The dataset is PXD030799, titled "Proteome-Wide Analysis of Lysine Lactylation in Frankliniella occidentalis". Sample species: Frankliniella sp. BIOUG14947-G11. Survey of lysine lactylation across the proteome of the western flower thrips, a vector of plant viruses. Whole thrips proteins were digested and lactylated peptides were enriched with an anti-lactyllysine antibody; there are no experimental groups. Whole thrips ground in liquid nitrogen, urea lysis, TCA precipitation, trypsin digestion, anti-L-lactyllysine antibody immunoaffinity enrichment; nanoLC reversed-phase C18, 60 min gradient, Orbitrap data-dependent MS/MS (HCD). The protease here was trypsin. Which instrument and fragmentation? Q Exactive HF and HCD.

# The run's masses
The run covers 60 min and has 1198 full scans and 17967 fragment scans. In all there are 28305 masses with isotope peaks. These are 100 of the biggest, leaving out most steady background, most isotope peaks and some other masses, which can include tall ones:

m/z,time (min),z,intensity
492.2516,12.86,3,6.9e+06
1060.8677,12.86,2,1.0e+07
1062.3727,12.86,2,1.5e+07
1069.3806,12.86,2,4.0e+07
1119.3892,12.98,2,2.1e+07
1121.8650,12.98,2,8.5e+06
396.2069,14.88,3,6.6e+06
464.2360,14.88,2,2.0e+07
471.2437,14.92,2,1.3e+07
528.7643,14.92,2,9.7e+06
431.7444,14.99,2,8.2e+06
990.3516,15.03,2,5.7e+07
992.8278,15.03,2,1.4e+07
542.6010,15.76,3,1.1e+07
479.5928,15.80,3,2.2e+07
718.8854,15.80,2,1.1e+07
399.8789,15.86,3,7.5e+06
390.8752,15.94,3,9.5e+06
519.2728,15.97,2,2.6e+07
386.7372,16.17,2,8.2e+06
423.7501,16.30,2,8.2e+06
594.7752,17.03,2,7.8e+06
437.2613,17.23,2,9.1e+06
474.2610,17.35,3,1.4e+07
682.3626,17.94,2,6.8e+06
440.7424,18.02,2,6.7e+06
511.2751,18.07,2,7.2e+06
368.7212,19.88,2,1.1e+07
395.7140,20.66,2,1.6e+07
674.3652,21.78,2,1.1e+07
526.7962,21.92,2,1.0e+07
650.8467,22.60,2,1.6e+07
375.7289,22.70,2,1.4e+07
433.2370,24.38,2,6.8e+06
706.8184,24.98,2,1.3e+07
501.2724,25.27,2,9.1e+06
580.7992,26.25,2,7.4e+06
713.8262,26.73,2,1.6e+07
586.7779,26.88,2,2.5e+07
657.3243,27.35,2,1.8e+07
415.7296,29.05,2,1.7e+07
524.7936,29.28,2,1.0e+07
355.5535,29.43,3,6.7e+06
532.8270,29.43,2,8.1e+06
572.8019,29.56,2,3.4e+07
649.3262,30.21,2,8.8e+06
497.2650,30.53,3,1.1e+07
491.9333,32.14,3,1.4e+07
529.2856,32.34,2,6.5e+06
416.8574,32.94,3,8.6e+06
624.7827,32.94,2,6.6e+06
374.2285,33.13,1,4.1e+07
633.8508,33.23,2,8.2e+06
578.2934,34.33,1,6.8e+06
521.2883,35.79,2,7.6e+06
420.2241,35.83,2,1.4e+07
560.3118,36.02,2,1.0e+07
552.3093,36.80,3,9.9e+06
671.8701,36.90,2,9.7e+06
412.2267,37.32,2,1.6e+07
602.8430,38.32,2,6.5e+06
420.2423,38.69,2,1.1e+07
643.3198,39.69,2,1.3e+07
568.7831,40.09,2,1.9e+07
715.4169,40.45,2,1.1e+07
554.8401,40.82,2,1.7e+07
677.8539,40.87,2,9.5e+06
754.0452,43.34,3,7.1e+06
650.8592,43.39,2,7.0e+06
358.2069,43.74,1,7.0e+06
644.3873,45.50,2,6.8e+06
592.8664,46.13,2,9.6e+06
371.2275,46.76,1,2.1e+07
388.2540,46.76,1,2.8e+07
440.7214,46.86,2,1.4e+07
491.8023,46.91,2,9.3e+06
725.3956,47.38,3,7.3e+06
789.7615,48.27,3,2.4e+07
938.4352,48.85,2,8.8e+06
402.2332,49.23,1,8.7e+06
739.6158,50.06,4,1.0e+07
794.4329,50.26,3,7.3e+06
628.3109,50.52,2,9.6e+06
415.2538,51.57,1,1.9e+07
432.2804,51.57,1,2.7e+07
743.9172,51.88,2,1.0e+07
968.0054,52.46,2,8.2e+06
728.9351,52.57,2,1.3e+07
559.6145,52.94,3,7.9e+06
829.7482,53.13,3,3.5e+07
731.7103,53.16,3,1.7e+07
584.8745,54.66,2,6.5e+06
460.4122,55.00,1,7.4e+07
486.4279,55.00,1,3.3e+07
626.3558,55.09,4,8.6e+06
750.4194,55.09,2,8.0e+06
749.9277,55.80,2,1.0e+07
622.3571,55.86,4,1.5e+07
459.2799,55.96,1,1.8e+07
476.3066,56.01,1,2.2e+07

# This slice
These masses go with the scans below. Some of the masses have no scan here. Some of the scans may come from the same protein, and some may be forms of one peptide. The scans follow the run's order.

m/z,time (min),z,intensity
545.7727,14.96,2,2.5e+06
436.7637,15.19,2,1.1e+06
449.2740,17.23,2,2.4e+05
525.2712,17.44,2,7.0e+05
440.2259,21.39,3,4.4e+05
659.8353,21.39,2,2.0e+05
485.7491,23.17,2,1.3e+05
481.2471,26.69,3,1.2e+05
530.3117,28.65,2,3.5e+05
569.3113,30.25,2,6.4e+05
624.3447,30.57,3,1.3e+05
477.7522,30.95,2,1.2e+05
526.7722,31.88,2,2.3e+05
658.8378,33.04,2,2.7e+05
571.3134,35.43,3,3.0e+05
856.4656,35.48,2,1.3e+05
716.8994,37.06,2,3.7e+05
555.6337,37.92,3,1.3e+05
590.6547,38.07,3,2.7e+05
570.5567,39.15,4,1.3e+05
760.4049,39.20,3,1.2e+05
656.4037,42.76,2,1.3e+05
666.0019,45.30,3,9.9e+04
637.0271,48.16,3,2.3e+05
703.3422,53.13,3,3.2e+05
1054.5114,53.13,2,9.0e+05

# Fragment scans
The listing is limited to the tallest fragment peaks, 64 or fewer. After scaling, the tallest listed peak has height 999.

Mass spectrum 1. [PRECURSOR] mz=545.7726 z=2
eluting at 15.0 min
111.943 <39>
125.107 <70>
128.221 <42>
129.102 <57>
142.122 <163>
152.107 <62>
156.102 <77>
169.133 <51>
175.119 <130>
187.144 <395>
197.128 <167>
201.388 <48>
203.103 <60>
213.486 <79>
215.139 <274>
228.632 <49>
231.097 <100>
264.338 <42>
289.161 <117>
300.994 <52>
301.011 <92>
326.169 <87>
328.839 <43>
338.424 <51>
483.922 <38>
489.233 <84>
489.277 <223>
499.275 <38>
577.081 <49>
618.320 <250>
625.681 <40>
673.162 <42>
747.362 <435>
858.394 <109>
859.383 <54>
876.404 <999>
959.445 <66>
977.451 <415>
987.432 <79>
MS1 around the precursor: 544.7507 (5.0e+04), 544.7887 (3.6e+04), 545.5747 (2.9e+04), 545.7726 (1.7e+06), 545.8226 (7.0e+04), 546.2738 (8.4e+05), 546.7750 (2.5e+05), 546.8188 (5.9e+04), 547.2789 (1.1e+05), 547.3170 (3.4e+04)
Shortlist: {"LTEEEK[Lactyl]NR": 0.90}
Ion assignments: y6 (876.404) | y5 (747.362) | y7 (977.451) | a2 (187.144) | b2 (215.139) | y4 (618.320) | y3 (489.277) | b2-H2O (197.128) | y1 (175.119) | y2 (289.161) | y6-H2O (858.394) | internal TE (231.097) | b3-H2O (326.169) | y7++ (489.233) | y7-H2O (959.445) | internal TE-CO (203.103) | y6-NH3 (859.383)

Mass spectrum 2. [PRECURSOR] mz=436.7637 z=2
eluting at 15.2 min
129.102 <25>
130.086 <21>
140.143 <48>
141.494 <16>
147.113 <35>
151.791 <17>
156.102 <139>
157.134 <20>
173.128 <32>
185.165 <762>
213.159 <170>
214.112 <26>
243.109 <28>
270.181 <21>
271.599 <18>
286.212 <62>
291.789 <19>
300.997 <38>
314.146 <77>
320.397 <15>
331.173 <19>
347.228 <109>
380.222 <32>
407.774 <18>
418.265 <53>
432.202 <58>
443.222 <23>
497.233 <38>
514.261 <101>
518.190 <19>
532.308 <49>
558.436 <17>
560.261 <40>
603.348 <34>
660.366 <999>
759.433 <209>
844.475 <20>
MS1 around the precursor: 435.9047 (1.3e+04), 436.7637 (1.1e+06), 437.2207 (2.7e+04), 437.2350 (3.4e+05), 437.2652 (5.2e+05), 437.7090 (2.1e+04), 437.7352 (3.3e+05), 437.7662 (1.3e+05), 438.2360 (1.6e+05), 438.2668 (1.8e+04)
Shortlist: {"IVGANAK[Lactyl]K": 0.90}
Ion assignments: y6 (660.366) | a2 (185.165) | y7 (759.433) | b2 (213.159) | y2 (347.228) | internal GANA (314.146) | y3 (418.265) | y4 (532.308) | y1 (147.113) | y5 (603.348) | y7++ (380.222) | internal GAN (243.109) | y1-H2O (129.102) | y1-NH3 (130.086) | b3 (270.181)

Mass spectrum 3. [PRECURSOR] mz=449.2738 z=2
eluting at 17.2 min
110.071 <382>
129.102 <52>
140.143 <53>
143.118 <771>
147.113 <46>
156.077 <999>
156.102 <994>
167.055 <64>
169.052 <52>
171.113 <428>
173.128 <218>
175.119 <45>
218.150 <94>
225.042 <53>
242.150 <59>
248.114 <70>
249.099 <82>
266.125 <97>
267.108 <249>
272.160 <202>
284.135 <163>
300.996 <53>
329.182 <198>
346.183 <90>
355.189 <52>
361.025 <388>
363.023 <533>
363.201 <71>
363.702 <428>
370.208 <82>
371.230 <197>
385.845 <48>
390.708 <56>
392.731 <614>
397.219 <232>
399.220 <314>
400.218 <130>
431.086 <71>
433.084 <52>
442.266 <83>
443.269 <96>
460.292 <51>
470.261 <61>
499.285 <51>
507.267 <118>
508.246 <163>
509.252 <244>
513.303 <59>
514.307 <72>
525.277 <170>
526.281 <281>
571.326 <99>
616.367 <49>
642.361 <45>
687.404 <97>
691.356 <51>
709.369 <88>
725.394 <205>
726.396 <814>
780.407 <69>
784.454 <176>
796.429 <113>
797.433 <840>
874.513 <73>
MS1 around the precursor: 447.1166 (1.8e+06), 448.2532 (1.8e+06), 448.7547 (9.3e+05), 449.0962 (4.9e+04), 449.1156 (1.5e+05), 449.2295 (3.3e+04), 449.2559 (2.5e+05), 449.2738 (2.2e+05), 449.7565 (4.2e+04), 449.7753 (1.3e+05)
Shortlist: {"IPAK[Lactyl]TPAK": 0.35}
Ion assignments: y7++ (392.731) | y4-NH3 (399.220) | y7 (784.454) | y6 (687.404) | y2 (218.150) | y1-H2O (129.102) | y5 (616.367) | y1 (147.113)

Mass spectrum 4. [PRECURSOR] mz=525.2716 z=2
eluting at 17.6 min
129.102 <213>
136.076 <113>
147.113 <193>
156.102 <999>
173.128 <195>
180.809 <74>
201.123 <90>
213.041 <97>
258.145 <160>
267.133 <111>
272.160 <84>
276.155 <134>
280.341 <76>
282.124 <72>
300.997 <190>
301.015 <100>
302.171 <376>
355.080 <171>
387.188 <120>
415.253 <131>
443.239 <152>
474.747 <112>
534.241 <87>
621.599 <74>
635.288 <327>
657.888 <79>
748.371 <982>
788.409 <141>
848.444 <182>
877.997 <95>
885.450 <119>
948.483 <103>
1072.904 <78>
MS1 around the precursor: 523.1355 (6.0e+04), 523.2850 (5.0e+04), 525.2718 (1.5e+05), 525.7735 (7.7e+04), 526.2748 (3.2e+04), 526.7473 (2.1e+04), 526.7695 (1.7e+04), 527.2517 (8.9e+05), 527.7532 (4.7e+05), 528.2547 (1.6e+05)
Shortlist: {"TK[Lactyl]LTEEEK": 0.90}
Ion assignments: y6 (748.371) | b2 (302.171) | y5 (635.288) | y1-H2O (129.102) | y1 (147.113) | y2-H2O (258.145) | y2 (276.155) | b3 (415.253) | y3-H2O (387.188) | y7++ (474.747) | y7 (948.483) | y4 (534.241)

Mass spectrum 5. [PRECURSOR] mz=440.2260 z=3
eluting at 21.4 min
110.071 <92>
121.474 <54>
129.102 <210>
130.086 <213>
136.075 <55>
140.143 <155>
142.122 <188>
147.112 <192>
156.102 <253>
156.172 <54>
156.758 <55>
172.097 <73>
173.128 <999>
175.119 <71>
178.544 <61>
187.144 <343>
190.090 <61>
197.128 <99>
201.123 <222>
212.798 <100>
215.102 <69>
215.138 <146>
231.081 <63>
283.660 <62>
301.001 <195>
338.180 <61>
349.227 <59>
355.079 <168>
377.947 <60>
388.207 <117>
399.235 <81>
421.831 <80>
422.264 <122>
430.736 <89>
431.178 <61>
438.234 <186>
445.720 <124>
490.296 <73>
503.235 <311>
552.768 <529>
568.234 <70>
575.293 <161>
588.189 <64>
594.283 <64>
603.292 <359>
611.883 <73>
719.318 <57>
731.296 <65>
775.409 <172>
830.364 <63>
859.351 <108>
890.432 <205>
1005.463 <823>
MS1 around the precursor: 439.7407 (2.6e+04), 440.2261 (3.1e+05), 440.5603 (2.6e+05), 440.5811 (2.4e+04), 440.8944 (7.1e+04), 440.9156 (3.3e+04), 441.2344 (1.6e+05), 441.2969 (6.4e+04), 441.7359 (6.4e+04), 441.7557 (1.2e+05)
Shortlist: {"ITVDDK[Lactyl]HYQK": 0.90}
Ion assignments: internal TV-CO (173.128) | y7 (1005.463) | y8++ (552.768) | y9++ (603.292) | a2 (187.144) | y7++ (503.235) | internal TV (201.123) | y1-NH3 (130.086) | y1-H2O (129.102) | y6 (890.432) | y1 (147.112) | y3 (438.234) | y5 (775.409) | y4 (575.293) | b2 (215.138) | y6++ (445.720) | y5++ (388.207) | b2-H2O (197.128) | Imm-H (110.071) | internal DDK[Lactyl]H (568.234) | internal VD (215.102) | y9-H2O++ (594.283) | internal DDK[Lactyl] (431.178) | internal K[Lactyl]H (338.180) | Imm-Y (136.075)

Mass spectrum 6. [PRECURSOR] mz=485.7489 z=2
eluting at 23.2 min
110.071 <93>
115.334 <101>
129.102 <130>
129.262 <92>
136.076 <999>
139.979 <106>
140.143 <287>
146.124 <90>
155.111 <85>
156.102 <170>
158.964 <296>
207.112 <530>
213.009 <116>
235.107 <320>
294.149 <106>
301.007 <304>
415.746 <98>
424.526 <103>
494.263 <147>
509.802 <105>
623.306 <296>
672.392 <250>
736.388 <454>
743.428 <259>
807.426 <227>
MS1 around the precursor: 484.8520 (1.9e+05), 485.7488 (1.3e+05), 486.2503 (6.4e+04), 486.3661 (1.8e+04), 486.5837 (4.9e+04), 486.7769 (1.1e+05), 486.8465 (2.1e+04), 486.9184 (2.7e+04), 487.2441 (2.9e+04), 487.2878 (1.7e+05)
Shortlist: {"YAIEK[Lactyl]M[Oxidation]K": 0.90}
Ion assignments: Imm-Y (136.076) | a2 (207.112) | y5 (736.388) | b2 (235.107) | y4 (623.306) | y6-CH4SO (743.428) | y5-CH4SO (672.392) | y6 (807.426) | y3 (494.263) | y1-H2O (129.102) | y2 (294.149)

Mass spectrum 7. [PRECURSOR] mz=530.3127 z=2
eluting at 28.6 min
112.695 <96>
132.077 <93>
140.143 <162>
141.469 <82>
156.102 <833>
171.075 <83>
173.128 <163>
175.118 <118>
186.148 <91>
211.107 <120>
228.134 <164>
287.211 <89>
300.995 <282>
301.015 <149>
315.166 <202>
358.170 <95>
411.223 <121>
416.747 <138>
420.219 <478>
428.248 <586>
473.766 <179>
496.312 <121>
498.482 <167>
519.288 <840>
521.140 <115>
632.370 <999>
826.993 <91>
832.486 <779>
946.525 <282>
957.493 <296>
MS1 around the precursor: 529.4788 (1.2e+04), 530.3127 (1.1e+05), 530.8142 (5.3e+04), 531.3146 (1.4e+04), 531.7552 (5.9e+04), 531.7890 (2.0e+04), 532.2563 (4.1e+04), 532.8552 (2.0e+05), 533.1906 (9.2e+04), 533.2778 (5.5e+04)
Shortlist: {"INK[Lactyl]LVSASR": 0.75}
Ion assignments: y6 (632.370) | y5 (519.288) | y7 (832.486) | b3 (428.248) | y4 (420.219) | y8 (946.525) | internal NK[Lactyl] (315.166) | y8++ (473.766) | b2 (228.134) | y7++ (416.747) | b3-NH3 (411.223) | b2-NH3 (211.107) | y1 (175.118)

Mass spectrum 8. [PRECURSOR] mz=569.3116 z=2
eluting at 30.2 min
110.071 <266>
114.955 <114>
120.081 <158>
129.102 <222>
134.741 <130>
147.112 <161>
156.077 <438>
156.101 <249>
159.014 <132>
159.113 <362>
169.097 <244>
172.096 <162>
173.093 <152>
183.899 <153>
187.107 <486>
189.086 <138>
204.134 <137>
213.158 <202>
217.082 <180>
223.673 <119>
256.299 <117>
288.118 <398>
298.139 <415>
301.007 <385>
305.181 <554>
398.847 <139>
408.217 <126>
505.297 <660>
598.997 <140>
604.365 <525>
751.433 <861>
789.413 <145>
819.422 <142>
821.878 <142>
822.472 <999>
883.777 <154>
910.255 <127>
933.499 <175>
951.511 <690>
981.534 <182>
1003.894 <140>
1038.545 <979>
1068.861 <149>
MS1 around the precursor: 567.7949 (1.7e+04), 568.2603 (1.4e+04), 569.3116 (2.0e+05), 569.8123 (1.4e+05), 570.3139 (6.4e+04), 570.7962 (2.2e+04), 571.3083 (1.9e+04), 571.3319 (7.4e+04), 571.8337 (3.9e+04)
Shortlist: {"VSEAFVK[Lactyl]TGK": 0.90}
Ion assignments: y7 (822.472) | y9 (1038.545) | y6 (751.433) | y8 (951.511) | y4 (505.297) | y3 (305.181) | y5 (604.365) | b2 (187.107) | b3-H2O (298.139) | internal SEA (288.118) | a2 (159.113) | b2-H2O (169.097) | y1-H2O (129.102) | internal SE (217.082) | y8-H2O (933.499) | y1 (147.112) | Imm-F (120.081) | internal SE-CO (189.086) | y2 (204.134) | b7-H2O++ (408.217)

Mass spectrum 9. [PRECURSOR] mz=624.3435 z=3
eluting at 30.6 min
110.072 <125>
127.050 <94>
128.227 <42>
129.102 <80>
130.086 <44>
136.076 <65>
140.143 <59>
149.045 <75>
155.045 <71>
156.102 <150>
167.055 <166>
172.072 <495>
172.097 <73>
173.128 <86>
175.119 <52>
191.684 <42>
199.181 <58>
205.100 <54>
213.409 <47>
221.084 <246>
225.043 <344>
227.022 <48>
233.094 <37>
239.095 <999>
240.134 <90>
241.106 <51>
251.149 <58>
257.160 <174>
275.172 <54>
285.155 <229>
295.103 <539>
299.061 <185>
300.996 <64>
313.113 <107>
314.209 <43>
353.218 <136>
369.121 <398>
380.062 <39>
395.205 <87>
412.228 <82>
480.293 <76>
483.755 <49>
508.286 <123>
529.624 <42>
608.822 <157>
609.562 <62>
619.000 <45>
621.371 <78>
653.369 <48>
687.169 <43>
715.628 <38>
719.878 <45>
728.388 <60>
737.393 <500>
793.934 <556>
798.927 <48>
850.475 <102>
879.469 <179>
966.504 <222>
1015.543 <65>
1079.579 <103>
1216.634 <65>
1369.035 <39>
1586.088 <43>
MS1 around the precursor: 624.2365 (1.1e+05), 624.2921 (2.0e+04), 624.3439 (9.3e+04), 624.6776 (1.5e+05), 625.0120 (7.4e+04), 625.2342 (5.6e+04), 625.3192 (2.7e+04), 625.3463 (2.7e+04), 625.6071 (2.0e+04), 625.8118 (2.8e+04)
Shortlist: {"GNIIGK[Lactyl]HISPEQLHQK": 0.90}
Ion assignments: y13++ (793.934) | y12++ (737.393) | b2 (172.072) | b3 (285.155) | y8 (966.504) | y7 (879.469) | a3 (257.160) | y10++ (608.822) | Imm-H (110.072) | y4-NH3 (508.286) | y9 (1079.579) | y14++ (850.475) | y3-NH3 (395.205) | y3 (412.228) | y1-H2O (129.102) | b2-NH3 (155.045) | y10 (1216.634) | y12-H2O++ (728.388) | internal HI (251.149) | y2 (275.172) | y8++ (483.755) | y5 (653.369) | b14++ (798.927) | y1-NH3 (130.086) | y13+++ (529.624)

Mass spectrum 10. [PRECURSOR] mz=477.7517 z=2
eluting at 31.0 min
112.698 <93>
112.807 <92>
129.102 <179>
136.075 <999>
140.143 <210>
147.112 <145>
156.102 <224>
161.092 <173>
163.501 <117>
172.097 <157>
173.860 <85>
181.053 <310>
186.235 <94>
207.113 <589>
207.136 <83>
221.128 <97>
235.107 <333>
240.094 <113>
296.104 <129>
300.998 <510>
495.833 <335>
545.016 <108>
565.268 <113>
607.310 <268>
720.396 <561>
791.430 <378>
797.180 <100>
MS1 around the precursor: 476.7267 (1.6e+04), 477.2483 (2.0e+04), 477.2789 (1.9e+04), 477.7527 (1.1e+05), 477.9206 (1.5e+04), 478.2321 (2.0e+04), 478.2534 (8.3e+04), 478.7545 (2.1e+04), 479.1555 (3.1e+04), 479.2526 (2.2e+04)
Compared with scan 6, this peptide measures about 15.99 Da lighter. Shared peaks include scan 6's b2. Shifted by that mass: that scan's y4 to 607.310, y5 to 720.396, y6 to 791.430.
Shortlist: {"YAIEK[Lactyl]MK": 0.85}
Ion assignments: Imm-Y (136.075) | a2 (207.113) | y5 (720.396) | y6 (791.430) | b2 (235.107) | y4 (607.310) | y1-H2O (129.102) | y1 (147.112)

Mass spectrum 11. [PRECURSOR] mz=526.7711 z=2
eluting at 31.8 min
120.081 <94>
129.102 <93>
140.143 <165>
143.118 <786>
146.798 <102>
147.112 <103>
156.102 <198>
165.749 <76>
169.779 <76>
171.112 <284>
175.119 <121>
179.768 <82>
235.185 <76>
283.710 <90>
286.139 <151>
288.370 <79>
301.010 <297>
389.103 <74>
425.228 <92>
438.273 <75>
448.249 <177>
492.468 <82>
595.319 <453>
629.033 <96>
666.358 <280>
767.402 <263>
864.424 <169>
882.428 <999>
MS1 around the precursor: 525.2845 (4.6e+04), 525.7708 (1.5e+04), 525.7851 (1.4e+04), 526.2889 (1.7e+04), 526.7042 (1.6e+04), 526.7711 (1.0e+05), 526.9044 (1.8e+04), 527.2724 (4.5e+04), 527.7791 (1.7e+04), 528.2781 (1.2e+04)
Shortlist: {"AVDTAFSSVR": 0.99}
Ion assignments: y8 (882.428) | a2 (143.118) | y5 (595.319) | b2 (171.112) | y6 (666.358) | y7 (767.402) | y4 (448.249) | y8-H2O (864.424) | b3 (286.139) | y1 (175.119) | Imm-F (120.081)

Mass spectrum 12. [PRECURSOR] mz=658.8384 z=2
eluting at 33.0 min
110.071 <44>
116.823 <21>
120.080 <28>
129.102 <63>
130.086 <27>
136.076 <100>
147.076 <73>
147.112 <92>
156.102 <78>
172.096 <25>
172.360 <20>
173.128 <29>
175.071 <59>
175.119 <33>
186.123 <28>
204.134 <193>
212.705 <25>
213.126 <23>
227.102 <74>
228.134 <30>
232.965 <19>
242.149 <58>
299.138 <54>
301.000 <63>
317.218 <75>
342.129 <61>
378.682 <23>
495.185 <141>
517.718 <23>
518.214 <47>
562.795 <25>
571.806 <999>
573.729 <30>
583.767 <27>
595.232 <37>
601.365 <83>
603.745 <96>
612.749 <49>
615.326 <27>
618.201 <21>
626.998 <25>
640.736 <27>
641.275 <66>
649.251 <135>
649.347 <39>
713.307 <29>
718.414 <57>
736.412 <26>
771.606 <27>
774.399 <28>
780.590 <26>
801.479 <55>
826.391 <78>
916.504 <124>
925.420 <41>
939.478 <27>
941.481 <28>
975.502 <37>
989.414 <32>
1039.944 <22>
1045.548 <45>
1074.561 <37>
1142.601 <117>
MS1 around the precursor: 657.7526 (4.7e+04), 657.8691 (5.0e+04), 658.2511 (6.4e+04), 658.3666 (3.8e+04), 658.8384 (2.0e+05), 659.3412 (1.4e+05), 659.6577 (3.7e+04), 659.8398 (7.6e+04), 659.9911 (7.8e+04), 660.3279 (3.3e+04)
Shortlist: {"SSPEDK[Lactyl]GNIIGK": 0.90}
Ion assignments: y10++ (571.806) | y2 (204.134) | y8 (916.504) | y10 (1142.601) | y1 (147.112) | y6 (601.365) | y3 (317.218) | internal PE (227.102) | a2 (147.076) | y1-H2O (129.102) | internal PED (342.129) | b2 (175.071) | y7 (801.479) | y9 (1045.548) | internal NI (228.134) | internal PEDK[Lactyl]GN (713.307) | y2-H2O (186.123) | y11++ (615.326) | y1-NH3 (130.086) | y10-H2O++ (562.795)

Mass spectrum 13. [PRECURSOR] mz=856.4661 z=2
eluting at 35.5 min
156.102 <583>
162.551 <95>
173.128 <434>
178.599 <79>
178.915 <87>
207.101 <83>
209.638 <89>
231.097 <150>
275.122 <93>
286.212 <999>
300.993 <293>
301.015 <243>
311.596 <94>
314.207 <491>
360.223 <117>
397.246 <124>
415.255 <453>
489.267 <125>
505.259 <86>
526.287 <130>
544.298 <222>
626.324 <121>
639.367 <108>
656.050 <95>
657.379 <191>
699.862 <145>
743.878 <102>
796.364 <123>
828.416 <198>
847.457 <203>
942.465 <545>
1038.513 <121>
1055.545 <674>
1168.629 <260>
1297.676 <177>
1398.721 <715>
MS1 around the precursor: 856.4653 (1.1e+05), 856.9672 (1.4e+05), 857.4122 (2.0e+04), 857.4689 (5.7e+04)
Shortlist: {"K[Lactyl]LTEIINTTHENVK": 0.90}
Ion assignments: a2 (286.212) | y12 (1398.721) | y9 (1055.545) | y8 (942.465) | b2 (314.207) | b3 (415.255) | a1 (173.128) | y10 (1168.629) | b4 (544.298) | p-H2O++ (847.457) | y7 (828.416) | b5 (657.379) | y11 (1297.676) | internal TE (231.097) | y12++ (699.862) | b4-H2O (526.287) | y4 (489.267) | b3-H2O (397.246) | y9-NH3 (1038.513) | y5 (626.324) | y3 (360.223) | b5-H2O (639.367)

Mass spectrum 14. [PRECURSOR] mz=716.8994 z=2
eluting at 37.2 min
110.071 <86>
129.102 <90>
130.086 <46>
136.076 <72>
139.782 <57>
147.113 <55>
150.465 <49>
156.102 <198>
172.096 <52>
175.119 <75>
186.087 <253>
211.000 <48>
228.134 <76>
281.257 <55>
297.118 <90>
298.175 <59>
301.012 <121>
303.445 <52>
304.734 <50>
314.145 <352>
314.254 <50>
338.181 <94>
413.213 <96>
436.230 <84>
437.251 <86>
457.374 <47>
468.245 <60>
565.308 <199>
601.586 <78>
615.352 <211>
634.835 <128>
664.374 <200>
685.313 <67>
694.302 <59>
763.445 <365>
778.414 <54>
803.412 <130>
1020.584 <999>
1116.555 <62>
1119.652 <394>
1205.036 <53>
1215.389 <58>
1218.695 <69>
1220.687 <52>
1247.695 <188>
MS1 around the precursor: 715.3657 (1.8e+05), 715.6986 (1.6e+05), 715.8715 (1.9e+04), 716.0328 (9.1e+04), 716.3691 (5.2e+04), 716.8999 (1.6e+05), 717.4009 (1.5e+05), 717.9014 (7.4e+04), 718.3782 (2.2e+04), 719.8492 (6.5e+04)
Shortlist: {"GQQVGK[Lactyl]VVQVYR": 0.90}
Ion assignments: y8 (1020.584) | y9 (1119.652) | y6 (763.445) | b3 (314.145) | b2 (186.087) | y5 (664.374) | y4 (565.308) | b4 (413.213) | y2 (338.181) | b3-NH3 (297.118) | y3 (437.251) | internal QV (228.134) | y1 (175.119) | Imm-Y (136.076)

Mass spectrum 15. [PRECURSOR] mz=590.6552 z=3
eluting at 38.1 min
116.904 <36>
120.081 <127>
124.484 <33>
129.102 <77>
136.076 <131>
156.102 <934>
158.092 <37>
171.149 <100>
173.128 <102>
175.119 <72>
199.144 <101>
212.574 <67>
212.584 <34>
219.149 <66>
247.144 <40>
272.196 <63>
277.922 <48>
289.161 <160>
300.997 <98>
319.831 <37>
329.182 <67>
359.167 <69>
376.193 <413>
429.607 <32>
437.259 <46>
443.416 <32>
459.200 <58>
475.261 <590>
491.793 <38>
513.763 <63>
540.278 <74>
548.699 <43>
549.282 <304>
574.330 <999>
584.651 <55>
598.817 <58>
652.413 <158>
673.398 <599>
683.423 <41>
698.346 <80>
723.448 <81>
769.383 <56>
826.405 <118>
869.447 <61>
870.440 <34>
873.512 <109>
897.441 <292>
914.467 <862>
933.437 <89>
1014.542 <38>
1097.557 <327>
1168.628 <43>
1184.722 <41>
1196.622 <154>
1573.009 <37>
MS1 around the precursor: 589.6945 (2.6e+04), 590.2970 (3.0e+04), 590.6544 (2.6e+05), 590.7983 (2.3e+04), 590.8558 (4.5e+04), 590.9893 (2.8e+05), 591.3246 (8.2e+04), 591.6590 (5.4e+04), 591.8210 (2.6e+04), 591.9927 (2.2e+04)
Shortlist: {"SDRPELAGAK[Lactyl]VVVSGGR": 0.90}
Ion assignments: y6 (574.330) | y7 (673.398) | y5 (475.261) | y4 (376.193) | b10 (1097.557) | b10++ (549.282) | b9 (897.441) | y3 (289.161) | b11 (1196.622) | b8 (826.405) | y8 (873.512) | internal VV (199.144) | internal VV-CO (171.149) | b6 (698.346) | b10-H2O++ (540.278) | y1 (175.119) | b3 (359.167) | internal GAK[Lactyl] (329.182) | a9 (869.447) | b11++ (598.817) | b7 (769.383) | p-H2O+++ (584.651) | y8++ (437.259) | a11 (1168.628) | y1-NH3 (158.092)

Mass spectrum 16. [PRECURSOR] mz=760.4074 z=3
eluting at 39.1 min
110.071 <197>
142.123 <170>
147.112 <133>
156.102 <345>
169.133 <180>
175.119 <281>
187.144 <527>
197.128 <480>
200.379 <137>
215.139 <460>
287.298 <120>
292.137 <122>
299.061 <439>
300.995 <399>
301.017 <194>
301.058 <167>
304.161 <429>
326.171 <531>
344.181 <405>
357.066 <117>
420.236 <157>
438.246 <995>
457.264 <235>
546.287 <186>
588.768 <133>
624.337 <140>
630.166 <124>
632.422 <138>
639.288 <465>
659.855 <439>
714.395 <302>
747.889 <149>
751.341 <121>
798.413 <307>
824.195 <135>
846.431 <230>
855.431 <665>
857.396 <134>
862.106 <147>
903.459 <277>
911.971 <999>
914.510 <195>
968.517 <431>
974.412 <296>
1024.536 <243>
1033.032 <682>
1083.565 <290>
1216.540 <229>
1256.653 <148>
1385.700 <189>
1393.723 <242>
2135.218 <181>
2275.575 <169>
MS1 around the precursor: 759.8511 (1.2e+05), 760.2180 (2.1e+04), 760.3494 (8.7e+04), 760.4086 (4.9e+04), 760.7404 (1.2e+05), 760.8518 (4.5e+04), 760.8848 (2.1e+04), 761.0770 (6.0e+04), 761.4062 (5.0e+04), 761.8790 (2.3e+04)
Shortlist: {"LTEIINTTHENVK[Lactyl]YLPGHK": 0.90}
Ion assignments: y15++ (911.971) | y4 (438.246) | y17++ (1033.032) | y14++ (855.431) | b3-H2O (326.171) | a2 (187.144) | b2-H2O (197.128) | b2 (215.139) | y16++ (968.517) | b3 (344.181) | y13++ (798.413) | y6 (714.395) | y18++ (1083.565) | y15-NH3++ (903.459) | y17-NH3++ (1024.536) | y11 (1393.723) | b4 (457.264) | y14-H2O++ (846.431) | Imm-H (110.071) | y7 (914.510) | y4-H2O (420.236) | y12++ (747.889) | y10 (1256.653) | y1 (147.112) | internal PGH (292.137)

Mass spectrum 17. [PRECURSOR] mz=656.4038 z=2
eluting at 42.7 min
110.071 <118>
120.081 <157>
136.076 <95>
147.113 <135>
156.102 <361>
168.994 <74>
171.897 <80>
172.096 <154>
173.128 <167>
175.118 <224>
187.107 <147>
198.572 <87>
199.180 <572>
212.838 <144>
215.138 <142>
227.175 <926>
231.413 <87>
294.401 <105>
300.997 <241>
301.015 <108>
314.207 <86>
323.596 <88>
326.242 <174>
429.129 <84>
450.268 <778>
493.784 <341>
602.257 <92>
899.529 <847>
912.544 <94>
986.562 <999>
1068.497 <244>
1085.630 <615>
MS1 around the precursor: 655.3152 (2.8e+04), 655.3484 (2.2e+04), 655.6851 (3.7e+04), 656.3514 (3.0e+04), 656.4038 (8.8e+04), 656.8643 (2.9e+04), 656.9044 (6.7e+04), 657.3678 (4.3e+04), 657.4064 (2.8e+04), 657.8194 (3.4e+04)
Shortlist: {"ILVSPQK[Lactyl]VTVR": 0.35}
Ion assignments: y8 (986.562) | b2 (227.175) | y7 (899.529) | y7++ (450.268) | y9 (1085.630) | a2 (199.180) | y8++ (493.784) | y1 (175.118) | b3 (326.242) | internal VS (187.107)

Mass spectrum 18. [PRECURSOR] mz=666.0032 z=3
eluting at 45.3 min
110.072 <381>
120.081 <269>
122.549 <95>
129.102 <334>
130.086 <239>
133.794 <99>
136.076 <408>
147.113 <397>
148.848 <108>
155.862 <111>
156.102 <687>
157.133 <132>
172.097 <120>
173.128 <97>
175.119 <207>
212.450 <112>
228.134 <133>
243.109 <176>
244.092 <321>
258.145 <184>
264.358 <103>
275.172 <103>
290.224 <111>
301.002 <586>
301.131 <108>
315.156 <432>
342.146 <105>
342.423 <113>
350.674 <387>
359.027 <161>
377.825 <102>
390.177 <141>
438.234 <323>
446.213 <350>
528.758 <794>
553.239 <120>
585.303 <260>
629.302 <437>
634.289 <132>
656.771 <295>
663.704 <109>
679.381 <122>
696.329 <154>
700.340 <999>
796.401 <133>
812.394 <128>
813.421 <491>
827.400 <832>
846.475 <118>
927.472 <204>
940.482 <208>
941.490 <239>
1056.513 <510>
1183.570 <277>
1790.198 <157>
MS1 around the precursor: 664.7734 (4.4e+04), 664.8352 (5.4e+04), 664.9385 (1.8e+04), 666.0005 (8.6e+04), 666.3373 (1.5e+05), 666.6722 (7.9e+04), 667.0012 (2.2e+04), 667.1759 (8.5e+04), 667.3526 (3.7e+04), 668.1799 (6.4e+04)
Shortlist: {"HYQK[Lactyl]ALNEINQFYQK": 0.90}
Ion assignments: b5 (700.340) | y6 (827.400) | b8++ (528.758) | b8 (1056.513) | b6 (813.421) | b4 (629.302) | b4++ (315.156) | Imm-Y (136.076) | y1 (147.113) | b5++ (350.674) | Imm-H (110.072) | y1-H2O (129.102) | y3 (438.234) | internal NE (244.092) | y9 (1183.570) | Imm-F (120.081) | y4 (585.303) | y7 isotope (941.490) | y1-NH3 (130.086) | y7 (940.482) | b7 (927.472) | y2-NH3 (258.145) | internal NQ (243.109) | y5-NH3 (696.329) | internal NQF (390.177) | b6-NH3 (796.401) | internal LN (228.134) | internal NQFY (553.239) | b2 (301.131) | y2 (275.172)

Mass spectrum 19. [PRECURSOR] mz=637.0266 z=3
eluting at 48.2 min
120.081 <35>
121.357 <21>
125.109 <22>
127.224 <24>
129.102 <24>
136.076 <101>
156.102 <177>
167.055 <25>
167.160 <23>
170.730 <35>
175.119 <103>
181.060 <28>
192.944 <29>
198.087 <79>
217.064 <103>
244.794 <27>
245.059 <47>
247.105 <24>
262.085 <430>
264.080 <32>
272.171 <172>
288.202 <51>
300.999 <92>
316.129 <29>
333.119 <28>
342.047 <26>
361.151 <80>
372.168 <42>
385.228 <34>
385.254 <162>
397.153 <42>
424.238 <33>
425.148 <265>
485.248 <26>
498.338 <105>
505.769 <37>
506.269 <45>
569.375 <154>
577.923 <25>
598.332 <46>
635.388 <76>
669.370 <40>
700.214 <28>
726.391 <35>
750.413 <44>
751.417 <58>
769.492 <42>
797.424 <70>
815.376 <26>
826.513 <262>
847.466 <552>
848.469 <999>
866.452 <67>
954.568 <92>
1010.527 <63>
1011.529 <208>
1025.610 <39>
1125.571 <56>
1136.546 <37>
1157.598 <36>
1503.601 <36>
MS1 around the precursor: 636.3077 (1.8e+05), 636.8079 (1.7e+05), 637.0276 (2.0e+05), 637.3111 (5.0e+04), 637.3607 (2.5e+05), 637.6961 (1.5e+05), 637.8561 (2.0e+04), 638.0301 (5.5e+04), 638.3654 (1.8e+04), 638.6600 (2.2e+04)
Shortlist: {"FSHILAGASAQGK[Lactyl]ALLPR": 0.90}
Ion assignments: y7 (826.513) | y2 (272.171) | y3 (385.254) | y5 (569.375) | y4 (498.338) | y1 (175.119) | y8 (954.568) | b8 (797.424) | b9-H2O (866.452) | b5 (598.332) | y6 (769.492) | b3 (372.168) | b6 (669.370) | y9 (1025.610) | b7 (726.391) | Imm-F (120.081) | b4 (485.248)

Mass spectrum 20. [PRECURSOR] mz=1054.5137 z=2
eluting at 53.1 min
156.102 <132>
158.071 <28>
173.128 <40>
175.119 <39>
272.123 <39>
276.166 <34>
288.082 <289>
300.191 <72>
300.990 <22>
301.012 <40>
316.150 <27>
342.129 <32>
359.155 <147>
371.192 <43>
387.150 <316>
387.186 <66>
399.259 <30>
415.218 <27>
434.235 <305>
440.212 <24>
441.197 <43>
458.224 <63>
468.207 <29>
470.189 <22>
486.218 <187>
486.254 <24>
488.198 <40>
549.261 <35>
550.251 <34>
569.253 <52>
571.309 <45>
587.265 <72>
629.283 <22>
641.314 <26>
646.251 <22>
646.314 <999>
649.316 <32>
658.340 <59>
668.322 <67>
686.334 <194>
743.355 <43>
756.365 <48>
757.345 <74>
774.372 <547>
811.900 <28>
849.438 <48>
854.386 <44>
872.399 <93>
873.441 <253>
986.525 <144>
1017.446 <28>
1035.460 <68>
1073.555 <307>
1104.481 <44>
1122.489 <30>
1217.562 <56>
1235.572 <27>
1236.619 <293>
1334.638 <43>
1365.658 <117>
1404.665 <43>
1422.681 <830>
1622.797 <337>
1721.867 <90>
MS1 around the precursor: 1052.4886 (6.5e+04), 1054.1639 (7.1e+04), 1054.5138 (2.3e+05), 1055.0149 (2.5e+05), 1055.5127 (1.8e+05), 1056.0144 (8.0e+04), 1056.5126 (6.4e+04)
Shortlist: {"DGDVVK[Lactyl]GEYSLVQPDGTTR": 0.90}
Ion assignments: y6 (646.314) | y13 (1422.681) | y7 (774.372) | y14 (1622.797) | b4 (387.150) | y10 (1073.555) | y4 (434.235) | y11 (1236.619) | b3 (288.082) | y8 (873.441) | b6 (686.334) | b5 (486.218) | a4 (359.155) | y9 (986.525) | y12 (1365.658) | b8 (872.399) | y15 (1721.867) | y7-NH3 (757.345) | internal VK[Lactyl] (300.191) | b9 (1035.460) | b6-H2O (668.322) | internal K[Lactyl]GE (387.186) | a5 (458.224) | a6 (658.340) | b11-H2O (1217.562) | y7-H2O (756.365) | b8-H2O (854.386) | b10-H2O (1104.481) | b12 (1334.638) | y13-H2O (1404.665) | b7 (743.355) | internal GDVV (371.192) | y1 (175.119) | internal GDV (272.123) | y5 (549.261) | internal K[Lactyl]GEY (550.251) | y2 (276.166) | internal VVK[Lactyl] (399.259) | b10 (1122.489) | b5-H2O (468.207) | y14++ (811.900) | b9-H2O (1017.446) | b11 (1235.572) | internal VK[Lactyl]GE (486.254) | internal VQPD (440.212) | y6-NH3 (629.283)

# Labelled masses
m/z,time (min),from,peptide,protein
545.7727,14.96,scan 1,LTEEEK[Lactyl]NR,"CSN1S2 of Bos taurus, a contaminant"
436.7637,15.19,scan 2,IVGANAK[Lactyl]K,Glycerol-3-phosphate dehydrogenase [NAD(+)] (A0A6J1TNT5)
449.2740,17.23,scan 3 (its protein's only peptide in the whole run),IPAK[Lactyl]TPAK (only a guess),"Probable elongation factor 1-delta isoform X1 (A0A6J1TMP8), if the peptide is right (rests on one peptide)"
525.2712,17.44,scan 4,TK[Lactyl]LTEEEK,"CSN1S2 of Bos taurus, a contaminant"
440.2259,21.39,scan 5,ITVDDK[Lactyl]HYQK,"CSN1S2 of Bos taurus, a contaminant"
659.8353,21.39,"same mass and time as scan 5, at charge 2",ITVDDK[Lactyl]HYQK,"CSN1S2 of Bos taurus, a contaminant"
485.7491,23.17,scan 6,YAIEK[Lactyl]M[Oxidation]K,Proline dehydrogenase (A0A9C6UF27)
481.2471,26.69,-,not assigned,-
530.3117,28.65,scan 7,INK[Lactyl]LVSASR (uncertain),"60S ribosomal protein L26 (A0A6J1SWU6), if the peptide is right"
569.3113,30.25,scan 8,VSEAFVK[Lactyl]TGK,Glycerol-3-phosphate dehydrogenase [NAD(+)] (A0A6J1TNT5)
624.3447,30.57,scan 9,GNIIGK[Lactyl]HISPEQLHQK,Proline dehydrogenase (A0A9C6UF27)
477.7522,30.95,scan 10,YAIEK[Lactyl]MK,Proline dehydrogenase (A0A9C6UF27)
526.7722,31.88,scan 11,AVDTAFSSVR,Cuticle protein LPCP-23-like (A0A6J1T5W8)
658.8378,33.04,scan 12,SSPEDK[Lactyl]GNIIGK,Proline dehydrogenase (A0A9C6UF27)
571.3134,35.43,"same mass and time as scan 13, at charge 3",K[Lactyl]LTEIINTTHENVK,Glycerol-3-phosphate dehydrogenase [NAD(+)] (A0A6J1TNT5)
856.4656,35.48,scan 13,K[Lactyl]LTEIINTTHENVK,Glycerol-3-phosphate dehydrogenase [NAD(+)] (A0A6J1TNT5)
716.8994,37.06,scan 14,GQQVGK[Lactyl]VVQVYR,60S ribosomal protein L26 (A0A6J1SWU6)
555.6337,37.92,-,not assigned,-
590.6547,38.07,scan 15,SDRPELAGAK[Lactyl]VVVSGGR,Electron transfer flavoprotein subunit alpha (A0A9C6TWW6)
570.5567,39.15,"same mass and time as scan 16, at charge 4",LTEIINTTHENVK[Lactyl]YLPGHK,Glycerol-3-phosphate dehydrogenase [NAD(+)] (A0A6J1TNT5)
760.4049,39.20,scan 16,LTEIINTTHENVK[Lactyl]YLPGHK,Glycerol-3-phosphate dehydrogenase [NAD(+)] (A0A6J1TNT5)
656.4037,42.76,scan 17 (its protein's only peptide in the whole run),ILVSPQK[Lactyl]VTVR (only a guess),"2-amino-3-ketobutyrate coenzyme A ligase, mitochondrial (A0A6J1SRL5), if the peptide is right (rests on one peptide)"
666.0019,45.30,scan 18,HYQK[Lactyl]ALNEINQFYQK,"CSN1S2 of Bos taurus, a contaminant"
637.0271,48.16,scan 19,FSHILAGASAQGK[Lactyl]ALLPR,Electron transfer flavoprotein subunit alpha (A0A9C6TWW6)
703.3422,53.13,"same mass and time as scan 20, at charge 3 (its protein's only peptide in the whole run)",DGDVVK[Lactyl]GEYSLVQPDGTTR,Cuticle protein 8-like (A0A6J1SD24) (rests on one peptide)
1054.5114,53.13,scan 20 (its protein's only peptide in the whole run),DGDVVK[Lactyl]GEYSLVQPDGTTR,Cuticle protein 8-like (A0A6J1SD24) (rests on one peptide)

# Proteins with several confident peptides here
- Scans 1, 4, 5 and 18: 4 peptides of Alpha-S2-casein (CSN1S2, P02663, Bos taurus), a common contaminant. These scans cover residues 86-106 and 166-175 of its 222 residues.
- Scans 2, 8, 13 and 16: 4 peptides of Glycerol-3-phosphate dehydrogenase [NAD(+)] (LOC113217463, A0A6J1TNT5, Frankliniella occidentalis). These scans cover residues 22-29, 50-69 and 274-283 of its 354 residues.
- Scans 6, 9, 10 and 12: 3 peptides of Proline dehydrogenase (LOC113201921, A0A9C6UF27, Frankliniella occidentalis). These scans cover residues 363-384 and 610-616 of its 711 residues.
- Scans 15 and 19: 2 peptides of Electron transfer flavoprotein subunit alpha (LOC113206140, A0A9C6TWW6, Frankliniella occidentalis). These scans cover residues 107-124 and 210-226 of its 333 residues.